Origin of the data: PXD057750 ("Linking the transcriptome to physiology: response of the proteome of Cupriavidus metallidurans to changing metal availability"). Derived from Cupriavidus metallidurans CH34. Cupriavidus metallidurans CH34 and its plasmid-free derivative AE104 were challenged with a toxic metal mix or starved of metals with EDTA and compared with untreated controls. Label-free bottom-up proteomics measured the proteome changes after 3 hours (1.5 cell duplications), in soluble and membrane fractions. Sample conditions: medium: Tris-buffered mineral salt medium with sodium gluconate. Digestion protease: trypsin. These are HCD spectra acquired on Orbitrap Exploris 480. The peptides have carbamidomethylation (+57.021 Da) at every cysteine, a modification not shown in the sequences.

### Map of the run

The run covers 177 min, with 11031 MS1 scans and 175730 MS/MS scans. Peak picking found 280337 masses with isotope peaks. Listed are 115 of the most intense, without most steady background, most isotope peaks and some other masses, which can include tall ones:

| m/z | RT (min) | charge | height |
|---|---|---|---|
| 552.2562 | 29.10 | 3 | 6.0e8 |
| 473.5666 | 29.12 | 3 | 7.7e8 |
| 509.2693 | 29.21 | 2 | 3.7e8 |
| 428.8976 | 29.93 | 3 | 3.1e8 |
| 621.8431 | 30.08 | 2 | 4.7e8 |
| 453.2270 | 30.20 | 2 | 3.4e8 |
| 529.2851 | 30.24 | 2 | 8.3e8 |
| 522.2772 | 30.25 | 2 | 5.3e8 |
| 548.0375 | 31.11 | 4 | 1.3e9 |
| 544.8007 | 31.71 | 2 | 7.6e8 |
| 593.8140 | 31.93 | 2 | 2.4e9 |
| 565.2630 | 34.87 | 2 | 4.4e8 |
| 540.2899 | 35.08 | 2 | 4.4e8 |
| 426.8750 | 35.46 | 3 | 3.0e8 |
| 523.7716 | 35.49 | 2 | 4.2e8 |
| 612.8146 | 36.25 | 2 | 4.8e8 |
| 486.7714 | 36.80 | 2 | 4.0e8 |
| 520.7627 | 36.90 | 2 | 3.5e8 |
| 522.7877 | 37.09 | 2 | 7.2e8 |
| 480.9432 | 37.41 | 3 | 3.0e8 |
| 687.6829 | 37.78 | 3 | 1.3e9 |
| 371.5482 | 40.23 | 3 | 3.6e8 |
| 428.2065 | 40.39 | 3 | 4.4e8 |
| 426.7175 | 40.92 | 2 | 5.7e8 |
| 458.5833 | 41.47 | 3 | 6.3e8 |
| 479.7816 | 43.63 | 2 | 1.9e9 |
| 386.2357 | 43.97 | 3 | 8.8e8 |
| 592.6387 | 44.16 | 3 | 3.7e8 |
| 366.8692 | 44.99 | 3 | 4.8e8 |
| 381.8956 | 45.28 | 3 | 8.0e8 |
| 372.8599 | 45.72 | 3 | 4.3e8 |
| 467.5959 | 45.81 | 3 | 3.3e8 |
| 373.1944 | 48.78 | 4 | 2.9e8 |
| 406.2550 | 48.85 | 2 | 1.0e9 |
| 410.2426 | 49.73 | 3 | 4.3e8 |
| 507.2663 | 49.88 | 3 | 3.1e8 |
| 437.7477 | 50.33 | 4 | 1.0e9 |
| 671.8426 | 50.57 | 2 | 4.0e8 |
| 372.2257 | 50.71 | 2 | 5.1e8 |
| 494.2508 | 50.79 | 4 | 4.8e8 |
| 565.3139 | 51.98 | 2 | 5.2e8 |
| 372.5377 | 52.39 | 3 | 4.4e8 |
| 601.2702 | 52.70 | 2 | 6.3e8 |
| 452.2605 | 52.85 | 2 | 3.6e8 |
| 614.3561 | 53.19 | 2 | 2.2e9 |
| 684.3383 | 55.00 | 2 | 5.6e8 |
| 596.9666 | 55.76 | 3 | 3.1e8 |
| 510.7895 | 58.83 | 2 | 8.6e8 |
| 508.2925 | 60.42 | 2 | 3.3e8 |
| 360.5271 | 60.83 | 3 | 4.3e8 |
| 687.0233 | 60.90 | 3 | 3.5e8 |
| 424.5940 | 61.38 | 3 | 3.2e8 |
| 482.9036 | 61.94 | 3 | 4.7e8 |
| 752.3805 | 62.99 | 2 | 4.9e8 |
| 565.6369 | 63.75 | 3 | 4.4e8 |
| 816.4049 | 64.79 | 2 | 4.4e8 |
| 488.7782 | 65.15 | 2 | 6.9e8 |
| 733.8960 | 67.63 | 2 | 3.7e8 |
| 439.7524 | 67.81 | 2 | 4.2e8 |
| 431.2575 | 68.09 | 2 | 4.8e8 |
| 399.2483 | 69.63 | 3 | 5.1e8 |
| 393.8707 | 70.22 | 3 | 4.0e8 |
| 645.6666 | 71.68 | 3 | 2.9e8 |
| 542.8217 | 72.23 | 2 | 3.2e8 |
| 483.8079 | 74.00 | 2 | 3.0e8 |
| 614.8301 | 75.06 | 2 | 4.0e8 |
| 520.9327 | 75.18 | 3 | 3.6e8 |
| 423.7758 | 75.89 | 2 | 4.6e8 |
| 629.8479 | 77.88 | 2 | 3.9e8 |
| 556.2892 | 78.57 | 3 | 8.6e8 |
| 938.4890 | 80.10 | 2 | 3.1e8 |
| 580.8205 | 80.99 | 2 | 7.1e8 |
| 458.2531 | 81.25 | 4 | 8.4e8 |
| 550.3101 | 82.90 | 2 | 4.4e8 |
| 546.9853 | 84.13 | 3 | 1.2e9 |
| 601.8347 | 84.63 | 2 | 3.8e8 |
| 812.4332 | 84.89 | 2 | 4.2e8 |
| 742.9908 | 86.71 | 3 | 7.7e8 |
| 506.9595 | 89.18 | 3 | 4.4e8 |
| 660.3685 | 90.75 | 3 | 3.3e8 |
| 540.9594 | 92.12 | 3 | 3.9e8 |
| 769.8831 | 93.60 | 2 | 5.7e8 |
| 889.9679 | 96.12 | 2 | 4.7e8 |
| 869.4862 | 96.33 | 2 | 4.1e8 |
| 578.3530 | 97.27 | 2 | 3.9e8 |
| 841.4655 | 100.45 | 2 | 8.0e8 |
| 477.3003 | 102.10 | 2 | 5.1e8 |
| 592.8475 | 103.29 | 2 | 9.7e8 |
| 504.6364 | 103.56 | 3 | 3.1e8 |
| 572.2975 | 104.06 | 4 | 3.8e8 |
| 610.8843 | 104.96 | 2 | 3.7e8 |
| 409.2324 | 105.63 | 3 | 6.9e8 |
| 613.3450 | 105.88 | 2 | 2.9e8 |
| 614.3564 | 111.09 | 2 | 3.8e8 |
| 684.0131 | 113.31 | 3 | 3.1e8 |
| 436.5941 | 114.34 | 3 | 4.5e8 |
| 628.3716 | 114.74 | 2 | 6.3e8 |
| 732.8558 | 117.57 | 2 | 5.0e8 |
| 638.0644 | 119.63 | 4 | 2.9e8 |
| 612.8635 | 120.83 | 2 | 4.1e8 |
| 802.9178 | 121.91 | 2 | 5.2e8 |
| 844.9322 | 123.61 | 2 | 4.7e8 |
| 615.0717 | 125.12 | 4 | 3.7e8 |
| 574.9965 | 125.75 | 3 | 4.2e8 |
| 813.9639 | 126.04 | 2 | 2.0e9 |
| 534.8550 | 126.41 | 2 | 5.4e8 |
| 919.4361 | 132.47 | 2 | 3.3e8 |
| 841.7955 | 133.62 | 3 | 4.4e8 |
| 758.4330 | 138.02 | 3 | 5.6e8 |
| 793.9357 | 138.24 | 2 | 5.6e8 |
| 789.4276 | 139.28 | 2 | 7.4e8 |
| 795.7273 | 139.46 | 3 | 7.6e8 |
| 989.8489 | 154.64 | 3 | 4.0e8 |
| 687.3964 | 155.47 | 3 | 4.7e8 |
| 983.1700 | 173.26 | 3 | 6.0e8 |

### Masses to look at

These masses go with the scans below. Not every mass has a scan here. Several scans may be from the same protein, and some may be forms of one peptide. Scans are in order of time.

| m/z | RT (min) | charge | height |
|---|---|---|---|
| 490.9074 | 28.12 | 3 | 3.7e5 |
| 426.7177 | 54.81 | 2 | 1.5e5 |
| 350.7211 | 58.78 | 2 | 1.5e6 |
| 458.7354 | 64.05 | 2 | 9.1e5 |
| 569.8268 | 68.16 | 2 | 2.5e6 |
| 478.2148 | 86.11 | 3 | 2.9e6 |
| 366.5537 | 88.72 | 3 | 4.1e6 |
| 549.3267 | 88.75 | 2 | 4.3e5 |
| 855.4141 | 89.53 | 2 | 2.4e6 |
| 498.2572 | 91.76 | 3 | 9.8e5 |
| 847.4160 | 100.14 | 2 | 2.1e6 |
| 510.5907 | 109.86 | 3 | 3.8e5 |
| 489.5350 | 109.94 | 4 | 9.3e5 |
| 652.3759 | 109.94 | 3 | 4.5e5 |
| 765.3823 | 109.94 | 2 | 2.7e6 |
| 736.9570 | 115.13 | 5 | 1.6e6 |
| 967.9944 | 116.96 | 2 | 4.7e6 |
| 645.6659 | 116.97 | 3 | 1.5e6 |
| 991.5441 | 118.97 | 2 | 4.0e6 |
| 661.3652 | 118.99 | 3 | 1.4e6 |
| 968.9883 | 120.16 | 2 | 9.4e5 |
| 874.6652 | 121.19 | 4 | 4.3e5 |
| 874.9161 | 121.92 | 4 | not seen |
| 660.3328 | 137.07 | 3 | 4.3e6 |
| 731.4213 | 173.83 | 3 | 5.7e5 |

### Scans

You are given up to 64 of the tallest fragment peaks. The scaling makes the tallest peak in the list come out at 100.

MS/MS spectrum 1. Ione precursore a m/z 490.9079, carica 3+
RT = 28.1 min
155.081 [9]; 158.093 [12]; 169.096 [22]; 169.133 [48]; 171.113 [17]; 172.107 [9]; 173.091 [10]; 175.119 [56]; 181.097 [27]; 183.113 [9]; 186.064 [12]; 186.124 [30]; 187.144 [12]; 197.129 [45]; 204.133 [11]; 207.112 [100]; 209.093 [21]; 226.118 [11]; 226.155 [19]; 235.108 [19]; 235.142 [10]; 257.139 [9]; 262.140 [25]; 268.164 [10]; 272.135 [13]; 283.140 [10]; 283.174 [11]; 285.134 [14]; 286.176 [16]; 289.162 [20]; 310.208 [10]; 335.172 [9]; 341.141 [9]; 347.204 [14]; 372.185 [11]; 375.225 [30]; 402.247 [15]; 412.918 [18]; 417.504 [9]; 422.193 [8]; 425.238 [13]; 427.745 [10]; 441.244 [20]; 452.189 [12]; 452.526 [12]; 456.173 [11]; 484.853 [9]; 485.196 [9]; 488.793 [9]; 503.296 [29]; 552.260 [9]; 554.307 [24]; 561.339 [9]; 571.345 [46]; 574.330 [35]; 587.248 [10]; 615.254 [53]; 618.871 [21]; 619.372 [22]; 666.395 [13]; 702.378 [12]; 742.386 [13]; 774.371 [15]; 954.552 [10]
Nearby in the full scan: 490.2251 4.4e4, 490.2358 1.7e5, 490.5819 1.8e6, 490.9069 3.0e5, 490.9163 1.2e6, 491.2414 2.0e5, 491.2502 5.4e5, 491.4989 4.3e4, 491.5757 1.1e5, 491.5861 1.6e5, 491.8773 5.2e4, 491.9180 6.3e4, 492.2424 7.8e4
Ranked matches: {"HFESGGPGQATINR": "99%"}
Protein: DUF1688 family protein (Rmet_4571, Q1LEJ3)
Peak labels: {"175.119": "y1+", "289.162": "y2+", "402.247": "y3+", "503.296": "y4+", "574.330": "y5+", "702.378": "y6+", "285.134": "b2+", "615.254": "b6+", "158.093": "y1-NH3+", "272.135": "y2-NH3+", "742.386": "y7-NH3+", "257.139": "a2+", "268.164": "int ATI-H2O", "283.140": "int PGQ", "286.176": "int ATI"}

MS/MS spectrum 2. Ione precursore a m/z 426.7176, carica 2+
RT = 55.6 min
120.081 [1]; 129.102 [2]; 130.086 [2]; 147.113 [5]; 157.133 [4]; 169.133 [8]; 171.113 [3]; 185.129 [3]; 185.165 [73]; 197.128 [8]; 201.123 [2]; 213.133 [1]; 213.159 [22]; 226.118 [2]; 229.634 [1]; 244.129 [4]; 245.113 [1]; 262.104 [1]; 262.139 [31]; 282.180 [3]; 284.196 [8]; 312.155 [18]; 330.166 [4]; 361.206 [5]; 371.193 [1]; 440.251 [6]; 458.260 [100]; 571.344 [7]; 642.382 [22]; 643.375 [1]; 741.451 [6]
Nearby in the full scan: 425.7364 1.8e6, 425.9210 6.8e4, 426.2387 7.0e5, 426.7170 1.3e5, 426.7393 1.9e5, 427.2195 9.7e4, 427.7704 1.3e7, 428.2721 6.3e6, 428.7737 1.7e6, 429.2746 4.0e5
Ranked matches: no confident match

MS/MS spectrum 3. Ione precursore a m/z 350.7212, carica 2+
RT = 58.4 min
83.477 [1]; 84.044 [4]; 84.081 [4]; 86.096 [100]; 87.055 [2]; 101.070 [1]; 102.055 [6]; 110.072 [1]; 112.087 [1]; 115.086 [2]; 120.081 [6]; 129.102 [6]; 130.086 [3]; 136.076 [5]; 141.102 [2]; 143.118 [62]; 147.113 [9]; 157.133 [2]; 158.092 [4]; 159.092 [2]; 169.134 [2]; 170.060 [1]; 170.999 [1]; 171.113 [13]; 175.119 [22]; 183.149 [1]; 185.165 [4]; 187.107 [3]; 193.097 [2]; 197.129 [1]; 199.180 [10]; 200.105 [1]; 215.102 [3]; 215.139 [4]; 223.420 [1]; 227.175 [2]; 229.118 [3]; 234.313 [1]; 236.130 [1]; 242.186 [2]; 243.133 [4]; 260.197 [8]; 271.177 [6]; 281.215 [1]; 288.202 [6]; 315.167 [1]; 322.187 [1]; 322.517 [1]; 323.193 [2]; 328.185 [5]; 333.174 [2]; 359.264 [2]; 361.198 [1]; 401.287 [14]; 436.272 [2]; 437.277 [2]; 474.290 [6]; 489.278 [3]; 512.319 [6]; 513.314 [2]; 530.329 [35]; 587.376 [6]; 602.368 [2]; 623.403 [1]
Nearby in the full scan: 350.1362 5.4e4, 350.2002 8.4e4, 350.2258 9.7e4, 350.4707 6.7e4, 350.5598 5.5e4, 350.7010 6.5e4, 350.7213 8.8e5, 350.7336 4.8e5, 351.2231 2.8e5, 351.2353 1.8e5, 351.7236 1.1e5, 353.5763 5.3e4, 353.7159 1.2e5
Ranked matches: no confident match

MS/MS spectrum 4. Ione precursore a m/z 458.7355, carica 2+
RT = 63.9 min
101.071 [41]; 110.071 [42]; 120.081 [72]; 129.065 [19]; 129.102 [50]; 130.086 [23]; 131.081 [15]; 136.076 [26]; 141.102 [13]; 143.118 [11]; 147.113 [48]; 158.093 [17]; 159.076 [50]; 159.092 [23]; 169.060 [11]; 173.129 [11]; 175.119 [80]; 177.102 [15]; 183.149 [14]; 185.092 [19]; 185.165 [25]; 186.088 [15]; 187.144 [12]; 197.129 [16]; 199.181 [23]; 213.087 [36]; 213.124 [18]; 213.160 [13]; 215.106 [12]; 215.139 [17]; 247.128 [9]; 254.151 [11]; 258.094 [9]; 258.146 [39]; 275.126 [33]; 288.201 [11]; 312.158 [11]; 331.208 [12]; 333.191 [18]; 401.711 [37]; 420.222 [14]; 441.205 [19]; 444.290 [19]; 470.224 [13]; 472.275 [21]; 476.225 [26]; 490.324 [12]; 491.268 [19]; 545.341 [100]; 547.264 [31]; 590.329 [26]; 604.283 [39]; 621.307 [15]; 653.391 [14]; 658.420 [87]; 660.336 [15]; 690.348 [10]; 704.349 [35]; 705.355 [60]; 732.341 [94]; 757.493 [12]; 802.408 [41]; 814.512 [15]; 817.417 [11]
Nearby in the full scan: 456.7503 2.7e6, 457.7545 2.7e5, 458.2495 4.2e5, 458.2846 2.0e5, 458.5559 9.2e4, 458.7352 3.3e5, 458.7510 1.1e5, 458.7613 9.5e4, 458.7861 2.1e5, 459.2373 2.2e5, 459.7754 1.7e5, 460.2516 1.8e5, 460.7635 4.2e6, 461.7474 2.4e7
Ranked matches: no confident match

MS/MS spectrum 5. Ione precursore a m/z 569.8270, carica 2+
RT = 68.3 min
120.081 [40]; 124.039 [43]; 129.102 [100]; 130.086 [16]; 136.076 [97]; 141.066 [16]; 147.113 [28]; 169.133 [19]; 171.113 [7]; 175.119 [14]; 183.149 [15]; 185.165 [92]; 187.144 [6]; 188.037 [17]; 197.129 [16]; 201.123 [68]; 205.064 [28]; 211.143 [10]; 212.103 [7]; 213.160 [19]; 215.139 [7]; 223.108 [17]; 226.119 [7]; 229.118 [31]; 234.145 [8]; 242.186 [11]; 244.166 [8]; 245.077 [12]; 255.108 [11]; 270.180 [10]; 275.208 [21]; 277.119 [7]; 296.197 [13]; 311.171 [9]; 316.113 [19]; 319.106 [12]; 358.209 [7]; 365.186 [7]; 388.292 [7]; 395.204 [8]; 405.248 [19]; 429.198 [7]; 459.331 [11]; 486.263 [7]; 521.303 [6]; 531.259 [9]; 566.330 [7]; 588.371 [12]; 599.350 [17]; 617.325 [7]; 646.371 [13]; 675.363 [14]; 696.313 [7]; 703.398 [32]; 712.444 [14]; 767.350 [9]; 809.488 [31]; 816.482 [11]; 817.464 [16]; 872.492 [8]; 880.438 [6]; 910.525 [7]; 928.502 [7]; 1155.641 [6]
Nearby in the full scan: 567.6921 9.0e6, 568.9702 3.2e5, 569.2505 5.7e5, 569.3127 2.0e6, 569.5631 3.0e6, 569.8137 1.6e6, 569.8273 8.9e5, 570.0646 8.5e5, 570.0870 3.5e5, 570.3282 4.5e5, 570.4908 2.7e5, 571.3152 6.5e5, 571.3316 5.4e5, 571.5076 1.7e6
Ranked matches: {"DITPLLQNPK": "99%"}
Protein: Adenine phosphoribosyltransferase (apt, Q1LRM9)
Peak labels: {"147.113": "y1+", "244.166": "y2+", "358.209": "y3+", "486.263": "y4+", "599.350": "y5+", "712.444": "y6+", "809.488": "y7+", "405.248": "y7++", "910.525": "y8+", "229.118": "b2+", "129.102": "y1-H2O+", "130.086": "y1-NH3+", "201.123": "a2+", "566.330": "int PLLQN"}
Looks chimeric with: LVGM(+15.99)NPVVVHGGGPQIDEALKK/4 at m/z 569.31, with b2+ 213.160, b3+ 270.180, y2+ 275.208, y3+ 388.292, y4+ 459.331, b5+ 531.259, y5+ 588.371, y6+ 703.398, y7+ 816.482, y11+ 1155.641

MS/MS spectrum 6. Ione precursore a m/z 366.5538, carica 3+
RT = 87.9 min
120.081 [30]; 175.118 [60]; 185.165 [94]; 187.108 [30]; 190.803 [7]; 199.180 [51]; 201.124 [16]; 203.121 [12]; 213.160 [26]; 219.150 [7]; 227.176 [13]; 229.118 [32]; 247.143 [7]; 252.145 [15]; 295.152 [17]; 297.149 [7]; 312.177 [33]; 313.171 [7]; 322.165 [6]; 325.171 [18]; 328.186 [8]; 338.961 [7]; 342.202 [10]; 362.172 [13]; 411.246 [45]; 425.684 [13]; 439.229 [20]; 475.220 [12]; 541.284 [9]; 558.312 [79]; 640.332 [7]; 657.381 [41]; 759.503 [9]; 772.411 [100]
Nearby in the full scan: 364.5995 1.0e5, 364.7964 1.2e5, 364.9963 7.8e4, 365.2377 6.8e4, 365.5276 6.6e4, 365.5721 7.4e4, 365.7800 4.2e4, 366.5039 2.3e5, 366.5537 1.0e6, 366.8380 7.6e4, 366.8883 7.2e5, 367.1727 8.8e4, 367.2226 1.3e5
Ranked matches: {"VLIDVFVHR": "99%"}
Protein: Adenine phosphoribosyltransferase (apt, Q1LRM9)
Peak labels: {"175.118": "y1+", "312.177": "y2+", "411.246": "y3+", "558.312": "y4+", "657.381": "y5+", "772.411": "y6+", "213.160": "b2+", "295.152": "y2-NH3+", "541.284": "y4-NH3+", "185.165": "a2+", "199.180": "int LI-CO", "201.124": "int ID-CO", "219.150": "int VF-CO", "227.176": "int LI", "229.118": "int ID", "247.143": "int VF", "328.186": "int IDV", "342.202": "int LID", "362.172": "int DVF", "120.081": "imm F"}

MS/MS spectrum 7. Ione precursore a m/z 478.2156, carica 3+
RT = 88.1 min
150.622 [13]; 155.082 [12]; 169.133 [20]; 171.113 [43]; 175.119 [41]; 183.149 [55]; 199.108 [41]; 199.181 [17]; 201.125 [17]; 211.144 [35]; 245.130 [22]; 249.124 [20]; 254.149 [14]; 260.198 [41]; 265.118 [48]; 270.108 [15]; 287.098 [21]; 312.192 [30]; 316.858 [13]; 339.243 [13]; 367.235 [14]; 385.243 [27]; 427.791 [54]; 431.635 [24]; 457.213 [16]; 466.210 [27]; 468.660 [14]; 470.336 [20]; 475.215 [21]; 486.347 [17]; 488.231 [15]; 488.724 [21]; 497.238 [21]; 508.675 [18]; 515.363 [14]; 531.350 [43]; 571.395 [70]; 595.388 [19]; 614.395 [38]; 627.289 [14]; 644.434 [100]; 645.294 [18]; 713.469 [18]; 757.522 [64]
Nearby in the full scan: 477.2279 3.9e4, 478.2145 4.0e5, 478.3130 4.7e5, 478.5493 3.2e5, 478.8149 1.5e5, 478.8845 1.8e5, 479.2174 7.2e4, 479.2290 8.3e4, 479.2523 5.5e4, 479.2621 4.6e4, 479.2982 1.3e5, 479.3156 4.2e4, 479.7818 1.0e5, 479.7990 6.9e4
Ranked matches: unknown

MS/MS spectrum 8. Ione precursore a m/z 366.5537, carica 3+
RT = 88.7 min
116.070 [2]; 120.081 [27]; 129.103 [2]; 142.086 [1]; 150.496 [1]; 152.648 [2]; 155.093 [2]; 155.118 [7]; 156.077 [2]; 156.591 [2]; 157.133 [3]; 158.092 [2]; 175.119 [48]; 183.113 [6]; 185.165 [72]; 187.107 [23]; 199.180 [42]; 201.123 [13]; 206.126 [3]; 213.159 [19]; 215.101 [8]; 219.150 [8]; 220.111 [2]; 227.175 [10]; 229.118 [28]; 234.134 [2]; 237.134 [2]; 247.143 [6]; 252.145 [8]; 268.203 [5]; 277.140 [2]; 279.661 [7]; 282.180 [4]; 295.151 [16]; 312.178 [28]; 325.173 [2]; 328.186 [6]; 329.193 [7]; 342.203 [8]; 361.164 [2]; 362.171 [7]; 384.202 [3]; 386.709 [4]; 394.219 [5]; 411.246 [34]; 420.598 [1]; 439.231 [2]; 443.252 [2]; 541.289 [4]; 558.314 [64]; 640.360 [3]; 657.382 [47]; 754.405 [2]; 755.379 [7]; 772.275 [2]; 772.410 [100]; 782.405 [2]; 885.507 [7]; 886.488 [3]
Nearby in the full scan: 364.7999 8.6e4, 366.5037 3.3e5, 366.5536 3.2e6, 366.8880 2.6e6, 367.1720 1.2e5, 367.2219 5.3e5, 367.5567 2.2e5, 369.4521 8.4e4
Same precursor as scan 6. The peaks in common include that scan's b2+, y1+, y2+, y3+, y4+, y5+ and y6+.
Ranked matches: {"VLIDVFVHR": "99%"}
Protein: Adenine phosphoribosyltransferase (apt, Q1LRM9)
Peak labels: {"175.119": "y1+", "312.178": "y2+", "156.591": "y2++", "411.246": "y3+", "206.126": "y3++", "558.314": "y4+", "279.661": "y4++", "657.382": "y5+", "329.193": "y5++", "772.410": "y6+", "386.709": "y6++", "443.252": "y7++", "213.159": "b2+", "158.092": "y1-NH3+", "295.151": "y2-NH3+", "394.219": "y3-NH3+", "541.289": "y4-NH3+", "640.360": "y5-NH3+", "754.405": "y6-H2O+", "755.379": "y6-NH3+", "185.165": "a2+", "187.107": "int DV-CO", "199.180": "int LI-CO", "201.123": "int ID-CO", "215.101": "int DV", "219.150": "int VF-CO", "227.175": "int LI", "229.118": "int ID", "237.134": "int VH", "247.143": "int VF", "328.186": "int IDV", "342.203": "int LID", "362.171": "int DVF", "384.202": "int FVH", "120.081": "imm F"}

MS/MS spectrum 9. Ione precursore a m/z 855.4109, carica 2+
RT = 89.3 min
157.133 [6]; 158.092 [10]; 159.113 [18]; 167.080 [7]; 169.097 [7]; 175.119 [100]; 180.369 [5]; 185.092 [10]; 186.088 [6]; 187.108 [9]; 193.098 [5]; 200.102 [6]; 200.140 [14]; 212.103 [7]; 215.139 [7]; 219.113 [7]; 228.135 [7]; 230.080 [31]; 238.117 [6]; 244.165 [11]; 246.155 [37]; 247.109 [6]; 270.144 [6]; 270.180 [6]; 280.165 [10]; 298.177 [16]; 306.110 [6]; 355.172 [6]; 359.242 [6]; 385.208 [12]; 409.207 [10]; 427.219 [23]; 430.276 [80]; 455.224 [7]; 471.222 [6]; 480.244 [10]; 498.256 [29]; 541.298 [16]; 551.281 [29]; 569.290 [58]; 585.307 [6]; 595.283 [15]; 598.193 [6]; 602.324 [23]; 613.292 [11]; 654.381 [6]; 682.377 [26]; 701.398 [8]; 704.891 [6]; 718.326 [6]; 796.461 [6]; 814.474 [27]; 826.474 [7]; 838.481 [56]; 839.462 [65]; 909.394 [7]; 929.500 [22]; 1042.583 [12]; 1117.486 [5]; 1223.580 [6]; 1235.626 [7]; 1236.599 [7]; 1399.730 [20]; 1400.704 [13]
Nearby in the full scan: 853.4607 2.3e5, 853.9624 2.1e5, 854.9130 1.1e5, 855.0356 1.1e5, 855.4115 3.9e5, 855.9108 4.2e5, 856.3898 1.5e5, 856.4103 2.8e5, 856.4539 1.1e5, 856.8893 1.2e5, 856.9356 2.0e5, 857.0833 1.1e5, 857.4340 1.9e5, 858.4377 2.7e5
Ranked matches: {"YM(+15.99)DQNLDLVAGIDAR": "99%"}
Protein: Adenine phosphoribosyltransferase (apt, Q1LRM9)
Peak labels: {"175.119": "y1+", "246.155": "y2+", "602.324": "y6+", "701.398": "y7+", "814.474": "y8+", "929.500": "y9+", "1042.583": "y10+", "1399.730": "y13+", "158.092": "y1-NH3+", "585.307": "y6-NH3+", "796.461": "y8-H2O+", "247.109": "b2-CH4SO+", "228.135": "int VAG", "471.222": "int DQNL"}

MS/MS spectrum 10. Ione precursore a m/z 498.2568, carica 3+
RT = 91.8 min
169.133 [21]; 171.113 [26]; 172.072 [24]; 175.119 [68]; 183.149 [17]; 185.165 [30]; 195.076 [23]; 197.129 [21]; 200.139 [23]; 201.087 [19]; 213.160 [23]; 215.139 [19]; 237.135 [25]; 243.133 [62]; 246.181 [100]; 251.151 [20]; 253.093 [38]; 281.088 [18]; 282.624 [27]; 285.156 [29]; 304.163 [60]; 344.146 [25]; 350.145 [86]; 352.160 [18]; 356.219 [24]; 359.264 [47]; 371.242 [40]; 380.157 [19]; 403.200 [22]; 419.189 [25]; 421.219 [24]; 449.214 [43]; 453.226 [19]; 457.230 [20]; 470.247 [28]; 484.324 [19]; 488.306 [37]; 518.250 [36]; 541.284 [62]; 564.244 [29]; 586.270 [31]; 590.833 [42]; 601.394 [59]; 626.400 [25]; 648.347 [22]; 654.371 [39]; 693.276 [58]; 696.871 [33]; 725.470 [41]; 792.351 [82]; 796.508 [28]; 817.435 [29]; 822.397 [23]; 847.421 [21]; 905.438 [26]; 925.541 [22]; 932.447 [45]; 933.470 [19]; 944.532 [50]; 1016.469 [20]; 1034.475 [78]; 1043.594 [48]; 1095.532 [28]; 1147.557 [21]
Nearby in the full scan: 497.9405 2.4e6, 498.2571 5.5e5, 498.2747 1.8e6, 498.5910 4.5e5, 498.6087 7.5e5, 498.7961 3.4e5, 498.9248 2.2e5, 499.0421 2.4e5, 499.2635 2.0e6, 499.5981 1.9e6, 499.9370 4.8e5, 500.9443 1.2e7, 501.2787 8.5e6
Ranked matches: {"LGNLYDYLASHAR": "99%"}
Protein: DUF1688 family protein (Rmet_4571, Q1LEJ3)
Peak labels: {"175.119": "y1+", "470.247": "y4+", "541.284": "y5+", "654.371": "y6+", "817.435": "y7+", "932.447": "y8+", "1095.532": "y9+", "171.113": "b2+", "285.156": "b3+", "453.226": "y4-NH3+"}

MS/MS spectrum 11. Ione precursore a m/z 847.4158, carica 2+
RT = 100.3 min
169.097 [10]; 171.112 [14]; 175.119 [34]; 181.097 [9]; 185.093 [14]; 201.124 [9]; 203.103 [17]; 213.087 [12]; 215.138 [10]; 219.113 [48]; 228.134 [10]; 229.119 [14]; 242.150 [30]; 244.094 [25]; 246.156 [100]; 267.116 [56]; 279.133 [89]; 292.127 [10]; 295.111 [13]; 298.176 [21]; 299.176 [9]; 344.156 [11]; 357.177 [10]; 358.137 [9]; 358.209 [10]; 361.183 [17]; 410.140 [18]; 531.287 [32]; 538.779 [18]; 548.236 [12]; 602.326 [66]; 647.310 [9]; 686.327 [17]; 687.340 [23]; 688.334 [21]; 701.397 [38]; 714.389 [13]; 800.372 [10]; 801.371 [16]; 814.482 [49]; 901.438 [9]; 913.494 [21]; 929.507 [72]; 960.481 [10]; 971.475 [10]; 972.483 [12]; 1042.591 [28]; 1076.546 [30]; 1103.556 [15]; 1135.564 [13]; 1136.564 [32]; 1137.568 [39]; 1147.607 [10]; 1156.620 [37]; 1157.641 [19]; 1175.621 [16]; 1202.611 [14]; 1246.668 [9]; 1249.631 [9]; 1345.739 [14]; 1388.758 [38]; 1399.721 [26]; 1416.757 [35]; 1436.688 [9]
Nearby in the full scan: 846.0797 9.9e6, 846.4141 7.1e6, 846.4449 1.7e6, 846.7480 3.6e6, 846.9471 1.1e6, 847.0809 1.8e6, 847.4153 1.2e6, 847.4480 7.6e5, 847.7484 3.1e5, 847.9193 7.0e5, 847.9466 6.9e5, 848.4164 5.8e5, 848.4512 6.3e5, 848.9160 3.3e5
Compared with scan 9, this peptide measures about 15.99 Da lighter. Shared peaks include that scan's y1+, y2+, y6+, y7+, y8+, y9+, y10+ and y13+.
Ranked matches: {"YMDQNLDLVAGIDAR": "99%"}
Protein: Adenine phosphoribosyltransferase (apt, Q1LRM9)
Peak labels: {"175.119": "y1+", "246.156": "y2+", "361.183": "y3+", "531.287": "y5+", "602.326": "y6+", "701.397": "y7+", "814.482": "y8+", "929.507": "y9+", "1042.591": "y10+", "1156.620": "y11+", "1399.721": "y13+", "295.111": "b2+", "410.140": "b3+", "344.156": "y3-NH3+", "267.116": "a2+", "171.112": "int VA", "201.124": "int LD-CO", "228.134": "int NL", "229.119": "int LD", "242.150": "int AGI", "244.094": "int DQ", "357.177": "int AGID", "358.137": "int DQN"}

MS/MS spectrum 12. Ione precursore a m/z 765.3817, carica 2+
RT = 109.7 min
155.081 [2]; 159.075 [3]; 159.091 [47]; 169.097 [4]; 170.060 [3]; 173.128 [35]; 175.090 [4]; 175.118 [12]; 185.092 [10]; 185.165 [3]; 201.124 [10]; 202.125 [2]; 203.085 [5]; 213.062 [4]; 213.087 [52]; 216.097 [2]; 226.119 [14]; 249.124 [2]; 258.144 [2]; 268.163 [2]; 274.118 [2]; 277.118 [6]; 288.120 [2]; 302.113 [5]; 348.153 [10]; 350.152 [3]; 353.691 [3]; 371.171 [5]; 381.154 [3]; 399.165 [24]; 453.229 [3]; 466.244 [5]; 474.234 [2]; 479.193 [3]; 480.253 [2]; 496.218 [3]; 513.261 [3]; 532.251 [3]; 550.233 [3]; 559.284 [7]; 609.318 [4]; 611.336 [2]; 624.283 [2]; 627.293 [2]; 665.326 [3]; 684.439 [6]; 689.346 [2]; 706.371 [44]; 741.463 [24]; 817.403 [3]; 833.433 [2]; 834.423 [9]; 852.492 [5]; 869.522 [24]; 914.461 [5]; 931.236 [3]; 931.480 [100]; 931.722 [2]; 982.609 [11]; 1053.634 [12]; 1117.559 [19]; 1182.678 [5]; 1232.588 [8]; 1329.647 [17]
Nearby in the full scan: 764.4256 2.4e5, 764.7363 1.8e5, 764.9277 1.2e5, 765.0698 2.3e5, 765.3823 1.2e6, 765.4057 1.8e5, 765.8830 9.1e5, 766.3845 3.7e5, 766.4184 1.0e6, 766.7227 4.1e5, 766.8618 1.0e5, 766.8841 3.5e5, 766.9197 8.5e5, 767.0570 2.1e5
Ranked matches: {"TVPDWPQPGVMFR": "99%"}
Protein: Adenine phosphoribosyltransferase (apt, Q1LRM9)
Peak labels: {"175.118": "y1+", "453.229": "y3+", "609.318": "y5+", "706.371": "y6+", "353.691": "y6++", "834.423": "y7+", "931.480": "y8+", "466.244": "y8++", "1117.559": "y9+", "559.284": "y9++", "1232.588": "y10+", "1329.647": "y11+", "665.326": "y11++", "201.124": "b2+", "689.346": "y6-NH3+", "817.403": "y7-NH3+", "914.461": "y8-NH3+", "173.128": "a2+", "155.081": "int PG", "185.092": "int PD-CO", "213.087": "int PD", "226.119": "int PQ", "274.118": "int DW-CO", "302.113": "int DW", "399.165": "int PDW", "496.218": "int PDWP", "159.091": "imm W", "202.125": "b2+ iso1"}

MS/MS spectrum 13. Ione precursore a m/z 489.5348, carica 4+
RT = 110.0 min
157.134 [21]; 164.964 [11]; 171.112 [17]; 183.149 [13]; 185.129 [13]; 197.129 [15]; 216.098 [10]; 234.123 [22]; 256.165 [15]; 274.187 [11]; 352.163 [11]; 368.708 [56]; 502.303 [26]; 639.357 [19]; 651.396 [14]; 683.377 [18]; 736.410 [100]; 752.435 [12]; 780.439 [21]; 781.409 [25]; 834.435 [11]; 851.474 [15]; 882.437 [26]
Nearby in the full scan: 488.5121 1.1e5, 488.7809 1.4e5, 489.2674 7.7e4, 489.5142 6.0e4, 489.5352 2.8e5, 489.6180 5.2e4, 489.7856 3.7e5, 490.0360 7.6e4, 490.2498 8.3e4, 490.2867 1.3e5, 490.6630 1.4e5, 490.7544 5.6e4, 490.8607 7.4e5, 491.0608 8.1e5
Ranked matches: {"VNRPLAEALAALPHVEVR": "90%"}
Protein: Glutathione-regulated potassium-efflux system ancillary protein KefF (Modular protein) (Rmet_3377, Q1LHX7)
Peak labels: {"274.187": "y2+", "502.303": "y4+", "639.357": "y5+", "736.410": "y6+", "368.708": "y6++", "651.396": "b6+", "780.439": "b7+", "851.474": "b8+", "834.435": "b8-NH3+", "157.134": "int LA-CO", "185.129": "int LA", "256.165": "int ALA"}

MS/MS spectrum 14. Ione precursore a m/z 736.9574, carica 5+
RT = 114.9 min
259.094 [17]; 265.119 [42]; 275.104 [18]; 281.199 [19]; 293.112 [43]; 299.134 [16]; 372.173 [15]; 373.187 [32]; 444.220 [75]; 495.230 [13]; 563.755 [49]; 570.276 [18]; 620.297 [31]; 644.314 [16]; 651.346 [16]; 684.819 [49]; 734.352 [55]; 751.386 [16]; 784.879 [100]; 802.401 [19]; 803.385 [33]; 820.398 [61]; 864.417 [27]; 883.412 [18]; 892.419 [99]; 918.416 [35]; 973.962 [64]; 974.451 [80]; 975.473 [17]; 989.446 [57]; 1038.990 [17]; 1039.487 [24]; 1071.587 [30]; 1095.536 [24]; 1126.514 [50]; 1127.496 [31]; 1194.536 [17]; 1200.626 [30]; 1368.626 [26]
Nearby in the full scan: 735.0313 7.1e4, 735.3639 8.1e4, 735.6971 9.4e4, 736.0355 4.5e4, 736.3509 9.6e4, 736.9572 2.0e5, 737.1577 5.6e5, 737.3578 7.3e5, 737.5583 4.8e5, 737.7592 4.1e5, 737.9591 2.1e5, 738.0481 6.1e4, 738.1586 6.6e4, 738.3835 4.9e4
Ranked matches: {"GKLPFQTVAEEYELEYGSATVEIHADACKPGDR": "90%"}
Protein: Adenine phosphoribosyltransferase (apt, Q1LRM9)
Peak labels: {"444.220": "y4+", "803.385": "y7+", "918.416": "y8+", "989.446": "y9+", "495.230": "y9++", "1126.514": "y10+", "563.755": "y10++", "620.297": "y11++", "1368.626": "y12+", "684.819": "y12++", "734.352": "y13++", "784.879": "y14++", "820.398": "y15++", "892.419": "y17++", "973.962": "y18++", "1071.587": "b10+", "1200.626": "b11+", "883.412": "y17-H2O++", "281.199": "b3-H2O+", "259.094": "int EE", "265.119": "int EY-CO", "275.104": "int EY-H2O", "293.112": "int EY", "373.187": "int PFQ"}

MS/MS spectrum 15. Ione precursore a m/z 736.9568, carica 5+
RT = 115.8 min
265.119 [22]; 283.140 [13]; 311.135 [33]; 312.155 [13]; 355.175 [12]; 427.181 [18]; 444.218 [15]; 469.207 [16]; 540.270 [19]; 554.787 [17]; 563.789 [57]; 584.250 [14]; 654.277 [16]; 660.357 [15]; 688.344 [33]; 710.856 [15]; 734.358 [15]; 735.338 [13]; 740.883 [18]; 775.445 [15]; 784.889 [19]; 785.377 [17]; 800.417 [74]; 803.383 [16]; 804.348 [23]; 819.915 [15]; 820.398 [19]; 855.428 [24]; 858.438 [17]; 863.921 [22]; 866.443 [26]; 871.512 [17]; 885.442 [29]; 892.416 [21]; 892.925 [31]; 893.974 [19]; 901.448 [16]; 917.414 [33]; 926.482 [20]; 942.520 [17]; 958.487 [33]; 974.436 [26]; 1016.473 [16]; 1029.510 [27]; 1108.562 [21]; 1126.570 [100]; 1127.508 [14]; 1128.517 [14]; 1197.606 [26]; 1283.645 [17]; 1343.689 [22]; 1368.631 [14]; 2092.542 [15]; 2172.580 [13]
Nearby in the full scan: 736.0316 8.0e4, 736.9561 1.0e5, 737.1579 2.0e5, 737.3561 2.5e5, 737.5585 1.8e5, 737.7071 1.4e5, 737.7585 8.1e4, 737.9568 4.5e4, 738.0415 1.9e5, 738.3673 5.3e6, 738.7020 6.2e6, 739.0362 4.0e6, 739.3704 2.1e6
The same precursor as scan 14. The peaks in common include that scan's y4+, y7+, y12+, y13++, y14++, y15++ and y17++.
Ranked matches: {"GKLPFQTVAEEYELEYGSATVEIHADACKPGDR": "90%"}
Protein: Adenine phosphoribosyltransferase (apt, Q1LRM9)
Peak labels: {"444.218": "y4+", "803.383": "y7+", "1368.631": "y12+", "734.358": "y13++", "784.889": "y14++", "820.398": "y15++", "863.921": "y16++", "892.416": "y17++", "871.512": "b8+", "785.377": "y7-H2O+", "892.925": "y17++ iso1"}

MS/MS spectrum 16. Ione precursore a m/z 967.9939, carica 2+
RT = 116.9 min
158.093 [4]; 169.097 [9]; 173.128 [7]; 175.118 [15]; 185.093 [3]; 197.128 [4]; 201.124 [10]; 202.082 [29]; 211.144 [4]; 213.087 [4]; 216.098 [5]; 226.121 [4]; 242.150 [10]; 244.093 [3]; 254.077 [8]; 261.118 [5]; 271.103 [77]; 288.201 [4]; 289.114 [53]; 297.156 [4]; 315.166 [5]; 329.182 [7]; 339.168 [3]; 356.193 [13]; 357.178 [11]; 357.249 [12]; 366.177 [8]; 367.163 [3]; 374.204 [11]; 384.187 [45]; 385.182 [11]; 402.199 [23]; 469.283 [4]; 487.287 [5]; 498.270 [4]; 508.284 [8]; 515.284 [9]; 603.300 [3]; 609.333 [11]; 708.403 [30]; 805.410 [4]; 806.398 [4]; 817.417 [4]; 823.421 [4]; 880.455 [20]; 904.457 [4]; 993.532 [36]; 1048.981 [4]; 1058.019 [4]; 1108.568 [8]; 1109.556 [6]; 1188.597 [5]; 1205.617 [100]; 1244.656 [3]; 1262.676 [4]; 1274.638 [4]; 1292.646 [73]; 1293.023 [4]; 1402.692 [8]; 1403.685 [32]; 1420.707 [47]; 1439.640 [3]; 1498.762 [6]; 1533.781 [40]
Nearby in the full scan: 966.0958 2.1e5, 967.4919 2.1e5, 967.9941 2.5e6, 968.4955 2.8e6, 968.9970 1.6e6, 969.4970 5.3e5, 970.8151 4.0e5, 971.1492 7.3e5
Ranked matches: {"SNSIIQSPDLGDVTGYLR": "99%"}
Protein: Adenine phosphoribosyltransferase (apt, Q1LRM9)
Peak labels: {"175.118": "y1+", "288.201": "y2+", "508.284": "y4+", "609.333": "y5+", "708.403": "y6+", "823.421": "y7+", "880.455": "y8+", "993.532": "y9+", "1108.568": "y10+", "1205.617": "y11+", "1292.646": "y12+", "1420.707": "y13+", "1533.781": "y14+", "202.082": "b2+", "289.114": "b3+", "402.199": "b4+", "515.284": "b5+", "158.093": "y1-NH3+", "805.410": "y7-H2O+", "806.398": "y7-NH3+", "1188.597": "y11-NH3+", "1274.638": "y12-H2O+", "1402.692": "y13-H2O+", "1403.685": "y13-NH3+", "271.103": "b3-H2O+", "384.187": "b4-H2O+", "261.118": "a3+", "374.204": "a4+", "487.287": "a5+", "173.128": "int SI-CO", "185.093": "int SP", "201.124": "int SI", "213.087": "int PD", "216.098": "int QS", "242.150": "int IQ", "297.156": "int NSI-H2O", "315.166": "int NSI", "329.182": "int IQS"}

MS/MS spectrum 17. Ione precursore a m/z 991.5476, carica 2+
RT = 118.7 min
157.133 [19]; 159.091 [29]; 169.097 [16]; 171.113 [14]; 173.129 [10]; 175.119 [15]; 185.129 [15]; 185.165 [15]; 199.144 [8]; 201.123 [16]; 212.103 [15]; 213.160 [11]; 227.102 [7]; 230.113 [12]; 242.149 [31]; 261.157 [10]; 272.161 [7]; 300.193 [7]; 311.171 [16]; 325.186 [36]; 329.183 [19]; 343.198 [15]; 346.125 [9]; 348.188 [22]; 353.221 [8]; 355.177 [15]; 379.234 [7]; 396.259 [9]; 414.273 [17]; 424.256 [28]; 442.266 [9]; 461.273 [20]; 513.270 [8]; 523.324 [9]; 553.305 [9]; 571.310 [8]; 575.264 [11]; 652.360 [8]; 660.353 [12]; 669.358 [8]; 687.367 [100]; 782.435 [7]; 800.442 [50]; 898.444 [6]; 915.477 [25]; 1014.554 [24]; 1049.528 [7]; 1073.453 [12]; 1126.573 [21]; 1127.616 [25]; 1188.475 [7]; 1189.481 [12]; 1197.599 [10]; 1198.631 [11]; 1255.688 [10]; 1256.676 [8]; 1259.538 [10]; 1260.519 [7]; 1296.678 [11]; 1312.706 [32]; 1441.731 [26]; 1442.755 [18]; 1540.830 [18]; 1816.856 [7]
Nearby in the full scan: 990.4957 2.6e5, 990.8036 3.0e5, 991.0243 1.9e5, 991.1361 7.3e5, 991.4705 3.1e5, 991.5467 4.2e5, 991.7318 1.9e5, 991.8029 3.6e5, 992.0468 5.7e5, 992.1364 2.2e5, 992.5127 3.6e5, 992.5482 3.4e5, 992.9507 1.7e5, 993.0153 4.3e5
Ranked matches: {"LGATVVEGGAIVDLPELGGSK": "99%"}
Protein: Adenine phosphoribosyltransferase (apt, Q1LRM9)
Peak labels: {"348.188": "y4+", "461.273": "y5+", "687.367": "y7+", "800.442": "y8+", "915.477": "y9+", "1014.554": "y10+", "1127.616": "y11+", "1255.688": "y13+", "1312.706": "y14+", "1441.731": "y15+", "1540.830": "y16+", "171.113": "b2+", "242.149": "b3+", "343.198": "b4+", "442.266": "b5+", "669.358": "y7-H2O+", "782.435": "y8-H2O+", "898.444": "y9-NH3+", "325.186": "b4-H2O+", "424.256": "b5-H2O+", "523.324": "b6-H2O+", "652.360": "b7-H2O+", "414.273": "a5+", "157.133": "int AI-CO", "173.129": "int TV-CO", "185.129": "int AI", "185.165": "int IV-CO", "199.144": "int VV", "201.123": "int TV", "212.103": "int GAT-H2O", "213.160": "int IV", "227.102": "int PE", "230.113": "int GAT", "272.161": "int ATV", "300.193": "int TVV", "329.183": "int GATV"}

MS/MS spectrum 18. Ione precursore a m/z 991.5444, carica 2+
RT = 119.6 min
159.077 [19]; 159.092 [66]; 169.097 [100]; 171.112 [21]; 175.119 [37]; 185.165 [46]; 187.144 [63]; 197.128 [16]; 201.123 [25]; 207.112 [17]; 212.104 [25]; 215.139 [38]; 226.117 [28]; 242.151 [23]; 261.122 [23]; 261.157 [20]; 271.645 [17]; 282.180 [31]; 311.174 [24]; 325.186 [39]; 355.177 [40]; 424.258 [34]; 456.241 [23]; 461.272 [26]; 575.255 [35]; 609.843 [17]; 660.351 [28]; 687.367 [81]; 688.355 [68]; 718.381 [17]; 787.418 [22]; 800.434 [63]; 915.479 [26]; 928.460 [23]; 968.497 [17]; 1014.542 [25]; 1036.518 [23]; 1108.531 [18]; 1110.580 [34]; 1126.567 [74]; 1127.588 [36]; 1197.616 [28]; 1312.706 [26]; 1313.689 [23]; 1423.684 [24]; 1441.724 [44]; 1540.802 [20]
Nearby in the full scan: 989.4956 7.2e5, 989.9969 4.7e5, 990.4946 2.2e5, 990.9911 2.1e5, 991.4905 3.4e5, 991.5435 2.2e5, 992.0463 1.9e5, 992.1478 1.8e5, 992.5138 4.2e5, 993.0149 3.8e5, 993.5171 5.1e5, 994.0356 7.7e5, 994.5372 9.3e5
The same precursor as scan 17. Shared peaks include scan 17's b2+, b3+, y5+, y7+, y9+, y10+, y14+ and y16+.
Ranked matches: {"LGATVVEGGAIVDLPELGGSK": "90%"}
Protein: Adenine phosphoribosyltransferase (apt, Q1LRM9)
Peak labels: {"461.272": "y5+", "687.367": "y7+", "915.479": "y9+", "1014.542": "y10+", "1312.706": "y14+", "1540.802": "y16+", "171.112": "b2+", "242.151": "b3+", "325.186": "b4-H2O+", "424.258": "b5-H2O+"}

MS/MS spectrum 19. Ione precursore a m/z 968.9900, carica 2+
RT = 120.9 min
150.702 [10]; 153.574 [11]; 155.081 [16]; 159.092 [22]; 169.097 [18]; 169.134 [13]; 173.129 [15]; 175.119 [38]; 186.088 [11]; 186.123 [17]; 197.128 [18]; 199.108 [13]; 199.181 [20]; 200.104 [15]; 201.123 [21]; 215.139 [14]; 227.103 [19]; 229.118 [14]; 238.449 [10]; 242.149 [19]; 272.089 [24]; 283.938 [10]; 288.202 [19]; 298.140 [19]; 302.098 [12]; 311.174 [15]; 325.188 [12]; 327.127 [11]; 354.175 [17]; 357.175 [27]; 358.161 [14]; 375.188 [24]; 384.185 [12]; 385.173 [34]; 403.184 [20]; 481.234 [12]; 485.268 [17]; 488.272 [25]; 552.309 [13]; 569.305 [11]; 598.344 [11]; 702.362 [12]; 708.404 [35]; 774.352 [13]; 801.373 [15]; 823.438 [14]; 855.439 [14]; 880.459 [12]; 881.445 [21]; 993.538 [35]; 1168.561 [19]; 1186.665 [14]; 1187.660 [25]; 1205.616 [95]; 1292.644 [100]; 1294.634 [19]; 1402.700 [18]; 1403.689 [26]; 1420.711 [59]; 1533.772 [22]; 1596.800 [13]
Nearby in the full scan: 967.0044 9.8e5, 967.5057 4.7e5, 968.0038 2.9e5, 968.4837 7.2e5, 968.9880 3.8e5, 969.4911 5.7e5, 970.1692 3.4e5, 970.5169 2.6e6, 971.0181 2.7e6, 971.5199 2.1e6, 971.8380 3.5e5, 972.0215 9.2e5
Ranked matches: {"SN(+0.98)SIIQSPDLGDVTGYLR via the M+1 peak": "90%"}
Protein: Adenine phosphoribosyltransferase (apt, Q1LRM9)
Peak labels: {"175.119": "y1+", "288.202": "y2+", "708.404": "y6+", "823.438": "y7+", "880.459": "y8+", "993.538": "y9+", "1205.616": "y11+", "1292.644": "y12+", "1420.711": "y13+", "403.184": "b4+", "488.272": "y9-H2O++", "1402.700": "y13-H2O+", "1403.689": "y13-NH3+", "272.089": "b3-H2O+", "385.173": "b4-H2O+", "375.188": "a4+", "173.129": "int SI-CO", "201.123": "int SI", "229.118": "int DL", "242.149": "int IQ"}

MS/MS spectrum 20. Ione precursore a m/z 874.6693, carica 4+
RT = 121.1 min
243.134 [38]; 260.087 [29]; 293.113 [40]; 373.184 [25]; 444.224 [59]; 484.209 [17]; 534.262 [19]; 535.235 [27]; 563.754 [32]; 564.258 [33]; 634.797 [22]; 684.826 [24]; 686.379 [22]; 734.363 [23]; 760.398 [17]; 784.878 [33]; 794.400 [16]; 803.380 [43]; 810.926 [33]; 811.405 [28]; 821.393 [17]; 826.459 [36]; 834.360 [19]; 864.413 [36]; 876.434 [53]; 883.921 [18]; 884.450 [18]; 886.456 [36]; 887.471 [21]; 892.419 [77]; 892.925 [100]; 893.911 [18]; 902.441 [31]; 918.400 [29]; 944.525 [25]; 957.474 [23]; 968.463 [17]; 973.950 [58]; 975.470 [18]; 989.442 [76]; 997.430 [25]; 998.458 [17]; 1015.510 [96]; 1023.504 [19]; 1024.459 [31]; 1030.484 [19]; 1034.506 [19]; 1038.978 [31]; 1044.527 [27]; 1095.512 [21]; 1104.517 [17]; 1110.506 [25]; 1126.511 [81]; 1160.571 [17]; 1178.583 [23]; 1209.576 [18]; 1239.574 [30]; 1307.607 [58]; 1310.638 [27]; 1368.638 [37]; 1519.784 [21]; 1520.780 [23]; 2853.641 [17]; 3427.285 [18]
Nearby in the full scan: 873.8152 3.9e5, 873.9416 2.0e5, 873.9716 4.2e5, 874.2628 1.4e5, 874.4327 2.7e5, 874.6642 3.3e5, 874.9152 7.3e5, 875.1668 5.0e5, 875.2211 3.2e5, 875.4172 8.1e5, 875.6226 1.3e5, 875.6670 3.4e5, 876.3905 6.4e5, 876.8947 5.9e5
Compared with scan 15, the neutral mass is about 185.10 Da lighter. Shared peaks include that scan's y4+, y7+, y12+, y13++, y14++ and y17++.
Ranked matches: {"LPFQTVAEEYELEYGSATVEIHADACKPGDR": "90%"}
Protein: Adenine phosphoribosyltransferase (apt, Q1LRM9)
Peak labels: {"444.224": "y4+", "803.380": "y7+", "918.400": "y8+", "989.442": "y9+", "1126.511": "y10+", "563.754": "y10++", "1239.574": "y11+", "1368.638": "y12+", "684.826": "y12++", "734.363": "y13++", "784.878": "y14++", "892.419": "y17++", "973.950": "y18++", "686.379": "b6+", "886.456": "b8+", "1015.510": "b9+", "1178.583": "b10+", "1307.607": "b11+", "811.405": "y15-H2O++", "883.921": "y17-NH3++", "1160.571": "b10-H2O+", "243.134": "int EL", "293.113": "int EY", "373.184": "int PFQ", "535.235": "int EYEL", "564.258": "y10++ iso1", "892.925": "y17++ iso1"}

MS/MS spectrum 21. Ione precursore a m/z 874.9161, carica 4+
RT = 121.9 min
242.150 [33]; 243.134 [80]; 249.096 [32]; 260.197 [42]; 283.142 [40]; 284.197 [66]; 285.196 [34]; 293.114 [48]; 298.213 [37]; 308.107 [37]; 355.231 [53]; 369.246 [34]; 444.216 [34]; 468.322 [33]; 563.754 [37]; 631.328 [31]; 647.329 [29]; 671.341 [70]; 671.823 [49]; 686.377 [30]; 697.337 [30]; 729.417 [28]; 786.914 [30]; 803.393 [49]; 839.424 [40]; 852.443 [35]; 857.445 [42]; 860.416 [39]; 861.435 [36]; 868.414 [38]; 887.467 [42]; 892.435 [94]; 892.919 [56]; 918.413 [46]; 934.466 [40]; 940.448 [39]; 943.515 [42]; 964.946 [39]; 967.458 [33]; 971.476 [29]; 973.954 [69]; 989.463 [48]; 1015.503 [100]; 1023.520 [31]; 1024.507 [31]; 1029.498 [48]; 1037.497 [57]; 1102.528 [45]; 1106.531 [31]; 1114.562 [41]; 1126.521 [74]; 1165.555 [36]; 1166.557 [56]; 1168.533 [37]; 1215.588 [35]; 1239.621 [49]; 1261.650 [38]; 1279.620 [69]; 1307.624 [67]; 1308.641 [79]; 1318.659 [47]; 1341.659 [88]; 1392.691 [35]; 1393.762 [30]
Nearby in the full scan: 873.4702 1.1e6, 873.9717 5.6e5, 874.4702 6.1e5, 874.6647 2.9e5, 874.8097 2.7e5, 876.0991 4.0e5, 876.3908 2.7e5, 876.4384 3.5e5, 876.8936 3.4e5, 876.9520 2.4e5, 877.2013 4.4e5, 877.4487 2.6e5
Ranked matches: {"LPFQTVAEEYELEYGSATVEIHADACKPGDR via the M+1 peak": "90%"}
Protein: Adenine phosphoribosyltransferase (apt, Q1LRM9)
Peak labels: {"444.216": "y4+", "803.393": "y7+", "918.413": "y8+", "989.463": "y9+", "1126.521": "y10+", "563.754": "y10++", "892.435": "y17++", "973.954": "y18++", "686.377": "b6+", "1015.503": "b9+", "1307.624": "b11+", "964.946": "y18-H2O++", "1279.620": "a11+"}

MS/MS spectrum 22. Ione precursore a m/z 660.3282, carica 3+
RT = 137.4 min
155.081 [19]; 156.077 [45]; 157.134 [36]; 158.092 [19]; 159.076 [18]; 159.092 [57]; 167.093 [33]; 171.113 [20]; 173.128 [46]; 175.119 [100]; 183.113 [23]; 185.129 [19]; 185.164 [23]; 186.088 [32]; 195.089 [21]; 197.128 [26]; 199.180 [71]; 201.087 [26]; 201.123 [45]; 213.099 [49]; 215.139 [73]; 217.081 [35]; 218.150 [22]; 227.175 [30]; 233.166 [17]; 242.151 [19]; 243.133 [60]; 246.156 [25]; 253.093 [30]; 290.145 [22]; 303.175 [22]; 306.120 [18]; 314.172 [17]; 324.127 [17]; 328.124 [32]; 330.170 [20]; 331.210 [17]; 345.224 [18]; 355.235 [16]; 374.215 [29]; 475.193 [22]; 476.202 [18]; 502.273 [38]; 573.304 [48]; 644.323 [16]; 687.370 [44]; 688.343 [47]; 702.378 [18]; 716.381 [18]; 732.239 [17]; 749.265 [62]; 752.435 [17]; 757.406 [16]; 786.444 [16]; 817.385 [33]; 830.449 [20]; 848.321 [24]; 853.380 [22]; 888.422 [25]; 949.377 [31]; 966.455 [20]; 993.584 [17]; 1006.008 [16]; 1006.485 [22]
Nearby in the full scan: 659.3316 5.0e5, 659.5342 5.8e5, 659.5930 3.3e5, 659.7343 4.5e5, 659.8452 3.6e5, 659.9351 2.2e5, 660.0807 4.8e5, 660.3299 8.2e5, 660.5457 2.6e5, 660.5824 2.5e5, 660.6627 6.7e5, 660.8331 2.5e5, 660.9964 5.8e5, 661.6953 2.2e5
Ranked matches: {"LLQASGLSLFTVCNFDGH": "99%"}
Protein: Adenine phosphoribosyltransferase (apt, Q1LRM9)
Peak labels: {"156.077": "y1+", "213.099": "y2+", "328.124": "y3+", "475.193": "y4+", "749.265": "y6+", "949.377": "y8+", "227.175": "b2+", "355.235": "b3+", "195.089": "y2-H2O+", "732.239": "y6-NH3+", "752.435": "b8-H2O+", "199.180": "a2+"}

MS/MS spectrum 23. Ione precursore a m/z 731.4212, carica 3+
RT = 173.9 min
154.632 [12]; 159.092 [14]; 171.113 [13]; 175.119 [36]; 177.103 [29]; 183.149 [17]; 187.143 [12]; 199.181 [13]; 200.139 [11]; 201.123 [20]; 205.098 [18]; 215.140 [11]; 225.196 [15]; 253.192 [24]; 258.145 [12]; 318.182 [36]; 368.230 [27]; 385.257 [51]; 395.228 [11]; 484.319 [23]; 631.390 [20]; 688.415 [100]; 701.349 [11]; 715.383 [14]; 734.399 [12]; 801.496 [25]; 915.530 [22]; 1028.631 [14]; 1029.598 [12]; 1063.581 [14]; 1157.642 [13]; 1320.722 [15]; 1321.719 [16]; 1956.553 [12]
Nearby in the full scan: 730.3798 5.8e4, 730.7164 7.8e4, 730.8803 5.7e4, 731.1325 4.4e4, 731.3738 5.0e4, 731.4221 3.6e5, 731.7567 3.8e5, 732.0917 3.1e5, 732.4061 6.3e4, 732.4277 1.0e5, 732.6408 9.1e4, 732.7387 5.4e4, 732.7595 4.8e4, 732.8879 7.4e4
Ranked matches: {"GFILGSIIAYELNLGFVPIR": "99%"}
Protein: Adenine phosphoribosyltransferase (apt, Q1LRM9)
Peak labels: {"175.119": "y1+", "385.257": "y3+", "484.319": "y4+", "631.390": "y5+", "915.530": "y8+", "1028.631": "y9+", "1320.722": "y11+", "205.098": "b2+", "318.182": "b3+", "688.415": "b7+", "801.496": "b8+", "368.230": "y3-NH3+", "177.103": "a2+", "171.113": "int LG", "201.123": "int SI", "258.145": "int LGS", "1321.719": "y11+ iso1"}

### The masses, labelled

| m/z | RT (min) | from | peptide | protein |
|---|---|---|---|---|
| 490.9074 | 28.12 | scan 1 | HFESGGPGQATINR | DUF1688 family protein (Q1LEJ3) |
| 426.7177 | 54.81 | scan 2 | not assigned | - |
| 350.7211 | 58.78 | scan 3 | not assigned | - |
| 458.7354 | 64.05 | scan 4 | not assigned | - |
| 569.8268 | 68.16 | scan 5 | DITPLLQNPK | apt |
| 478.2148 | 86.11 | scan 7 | not assigned | - |
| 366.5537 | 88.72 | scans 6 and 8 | VLIDVFVHR | apt |
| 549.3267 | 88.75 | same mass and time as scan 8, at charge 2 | VLIDVFVHR | apt |
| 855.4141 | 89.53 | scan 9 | YM(+15.99)DQNLDLVAGIDAR | apt |
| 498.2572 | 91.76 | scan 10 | LGNLYDYLASHAR | DUF1688 family protein (Q1LEJ3) |
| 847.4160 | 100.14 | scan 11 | YMDQNLDLVAGIDAR | apt |
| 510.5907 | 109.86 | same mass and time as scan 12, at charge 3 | TVPDWPQPGVMFR | apt |
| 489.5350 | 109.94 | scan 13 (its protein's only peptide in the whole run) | VNRPLAEALAALPHVEVR | Glutathione-regulated potassium-efflux system ancillary protein KefF (Modular protein) (Q1LHX7) (rests on one peptide) |
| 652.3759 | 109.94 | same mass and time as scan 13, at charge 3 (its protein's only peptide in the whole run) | VNRPLAEALAALPHVEVR | Glutathione-regulated potassium-efflux system ancillary protein KefF (Modular protein) (Q1LHX7) (rests on one peptide) |
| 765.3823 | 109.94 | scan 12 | TVPDWPQPGVMFR | apt |
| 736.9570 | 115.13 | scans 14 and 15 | GKLPFQTVAEEYELEYGSATVEIHADACKPGDR | apt |
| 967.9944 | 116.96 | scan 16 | SNSIIQSPDLGDVTGYLR | apt |
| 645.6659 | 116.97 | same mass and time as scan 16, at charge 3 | SNSIIQSPDLGDVTGYLR | apt |
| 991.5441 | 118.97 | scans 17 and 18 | LGATVVEGGAIVDLPELGGSK | apt |
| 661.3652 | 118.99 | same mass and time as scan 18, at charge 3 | LGATVVEGGAIVDLPELGGSK | apt |
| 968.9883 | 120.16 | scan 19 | SN(+0.98)SIIQSPDLGDVTGYLR via the M+1 peak | apt |
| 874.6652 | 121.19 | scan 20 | LPFQTVAEEYELEYGSATVEIHADACKPGDR | apt |
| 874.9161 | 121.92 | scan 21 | LPFQTVAEEYELEYGSATVEIHADACKPGDR via the M+1 peak | apt |
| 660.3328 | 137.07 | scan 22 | LLQASGLSLFTVCNFDGH | apt |
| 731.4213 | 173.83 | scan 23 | GFILGSIIAYELNLGFVPIR | apt |

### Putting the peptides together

- Scans 1 and 10: 2 peptides of DUF1688 family protein (Rmet_4571, Q1LEJ3). These scans cover residues 93-106 and 242-254 of its 435 residues.
- Scans 5, 6, 8, 9, 11, 12, 14, 15, 16, 17, 18, 19, 20, 21, 22 and 23: 10 peptides of Adenine phosphoribosyltransferase (apt, Q1LRM9). These scans cover residues 2-19, 24-46, 50-93, 96-128 and 152-190 of its 190 residues.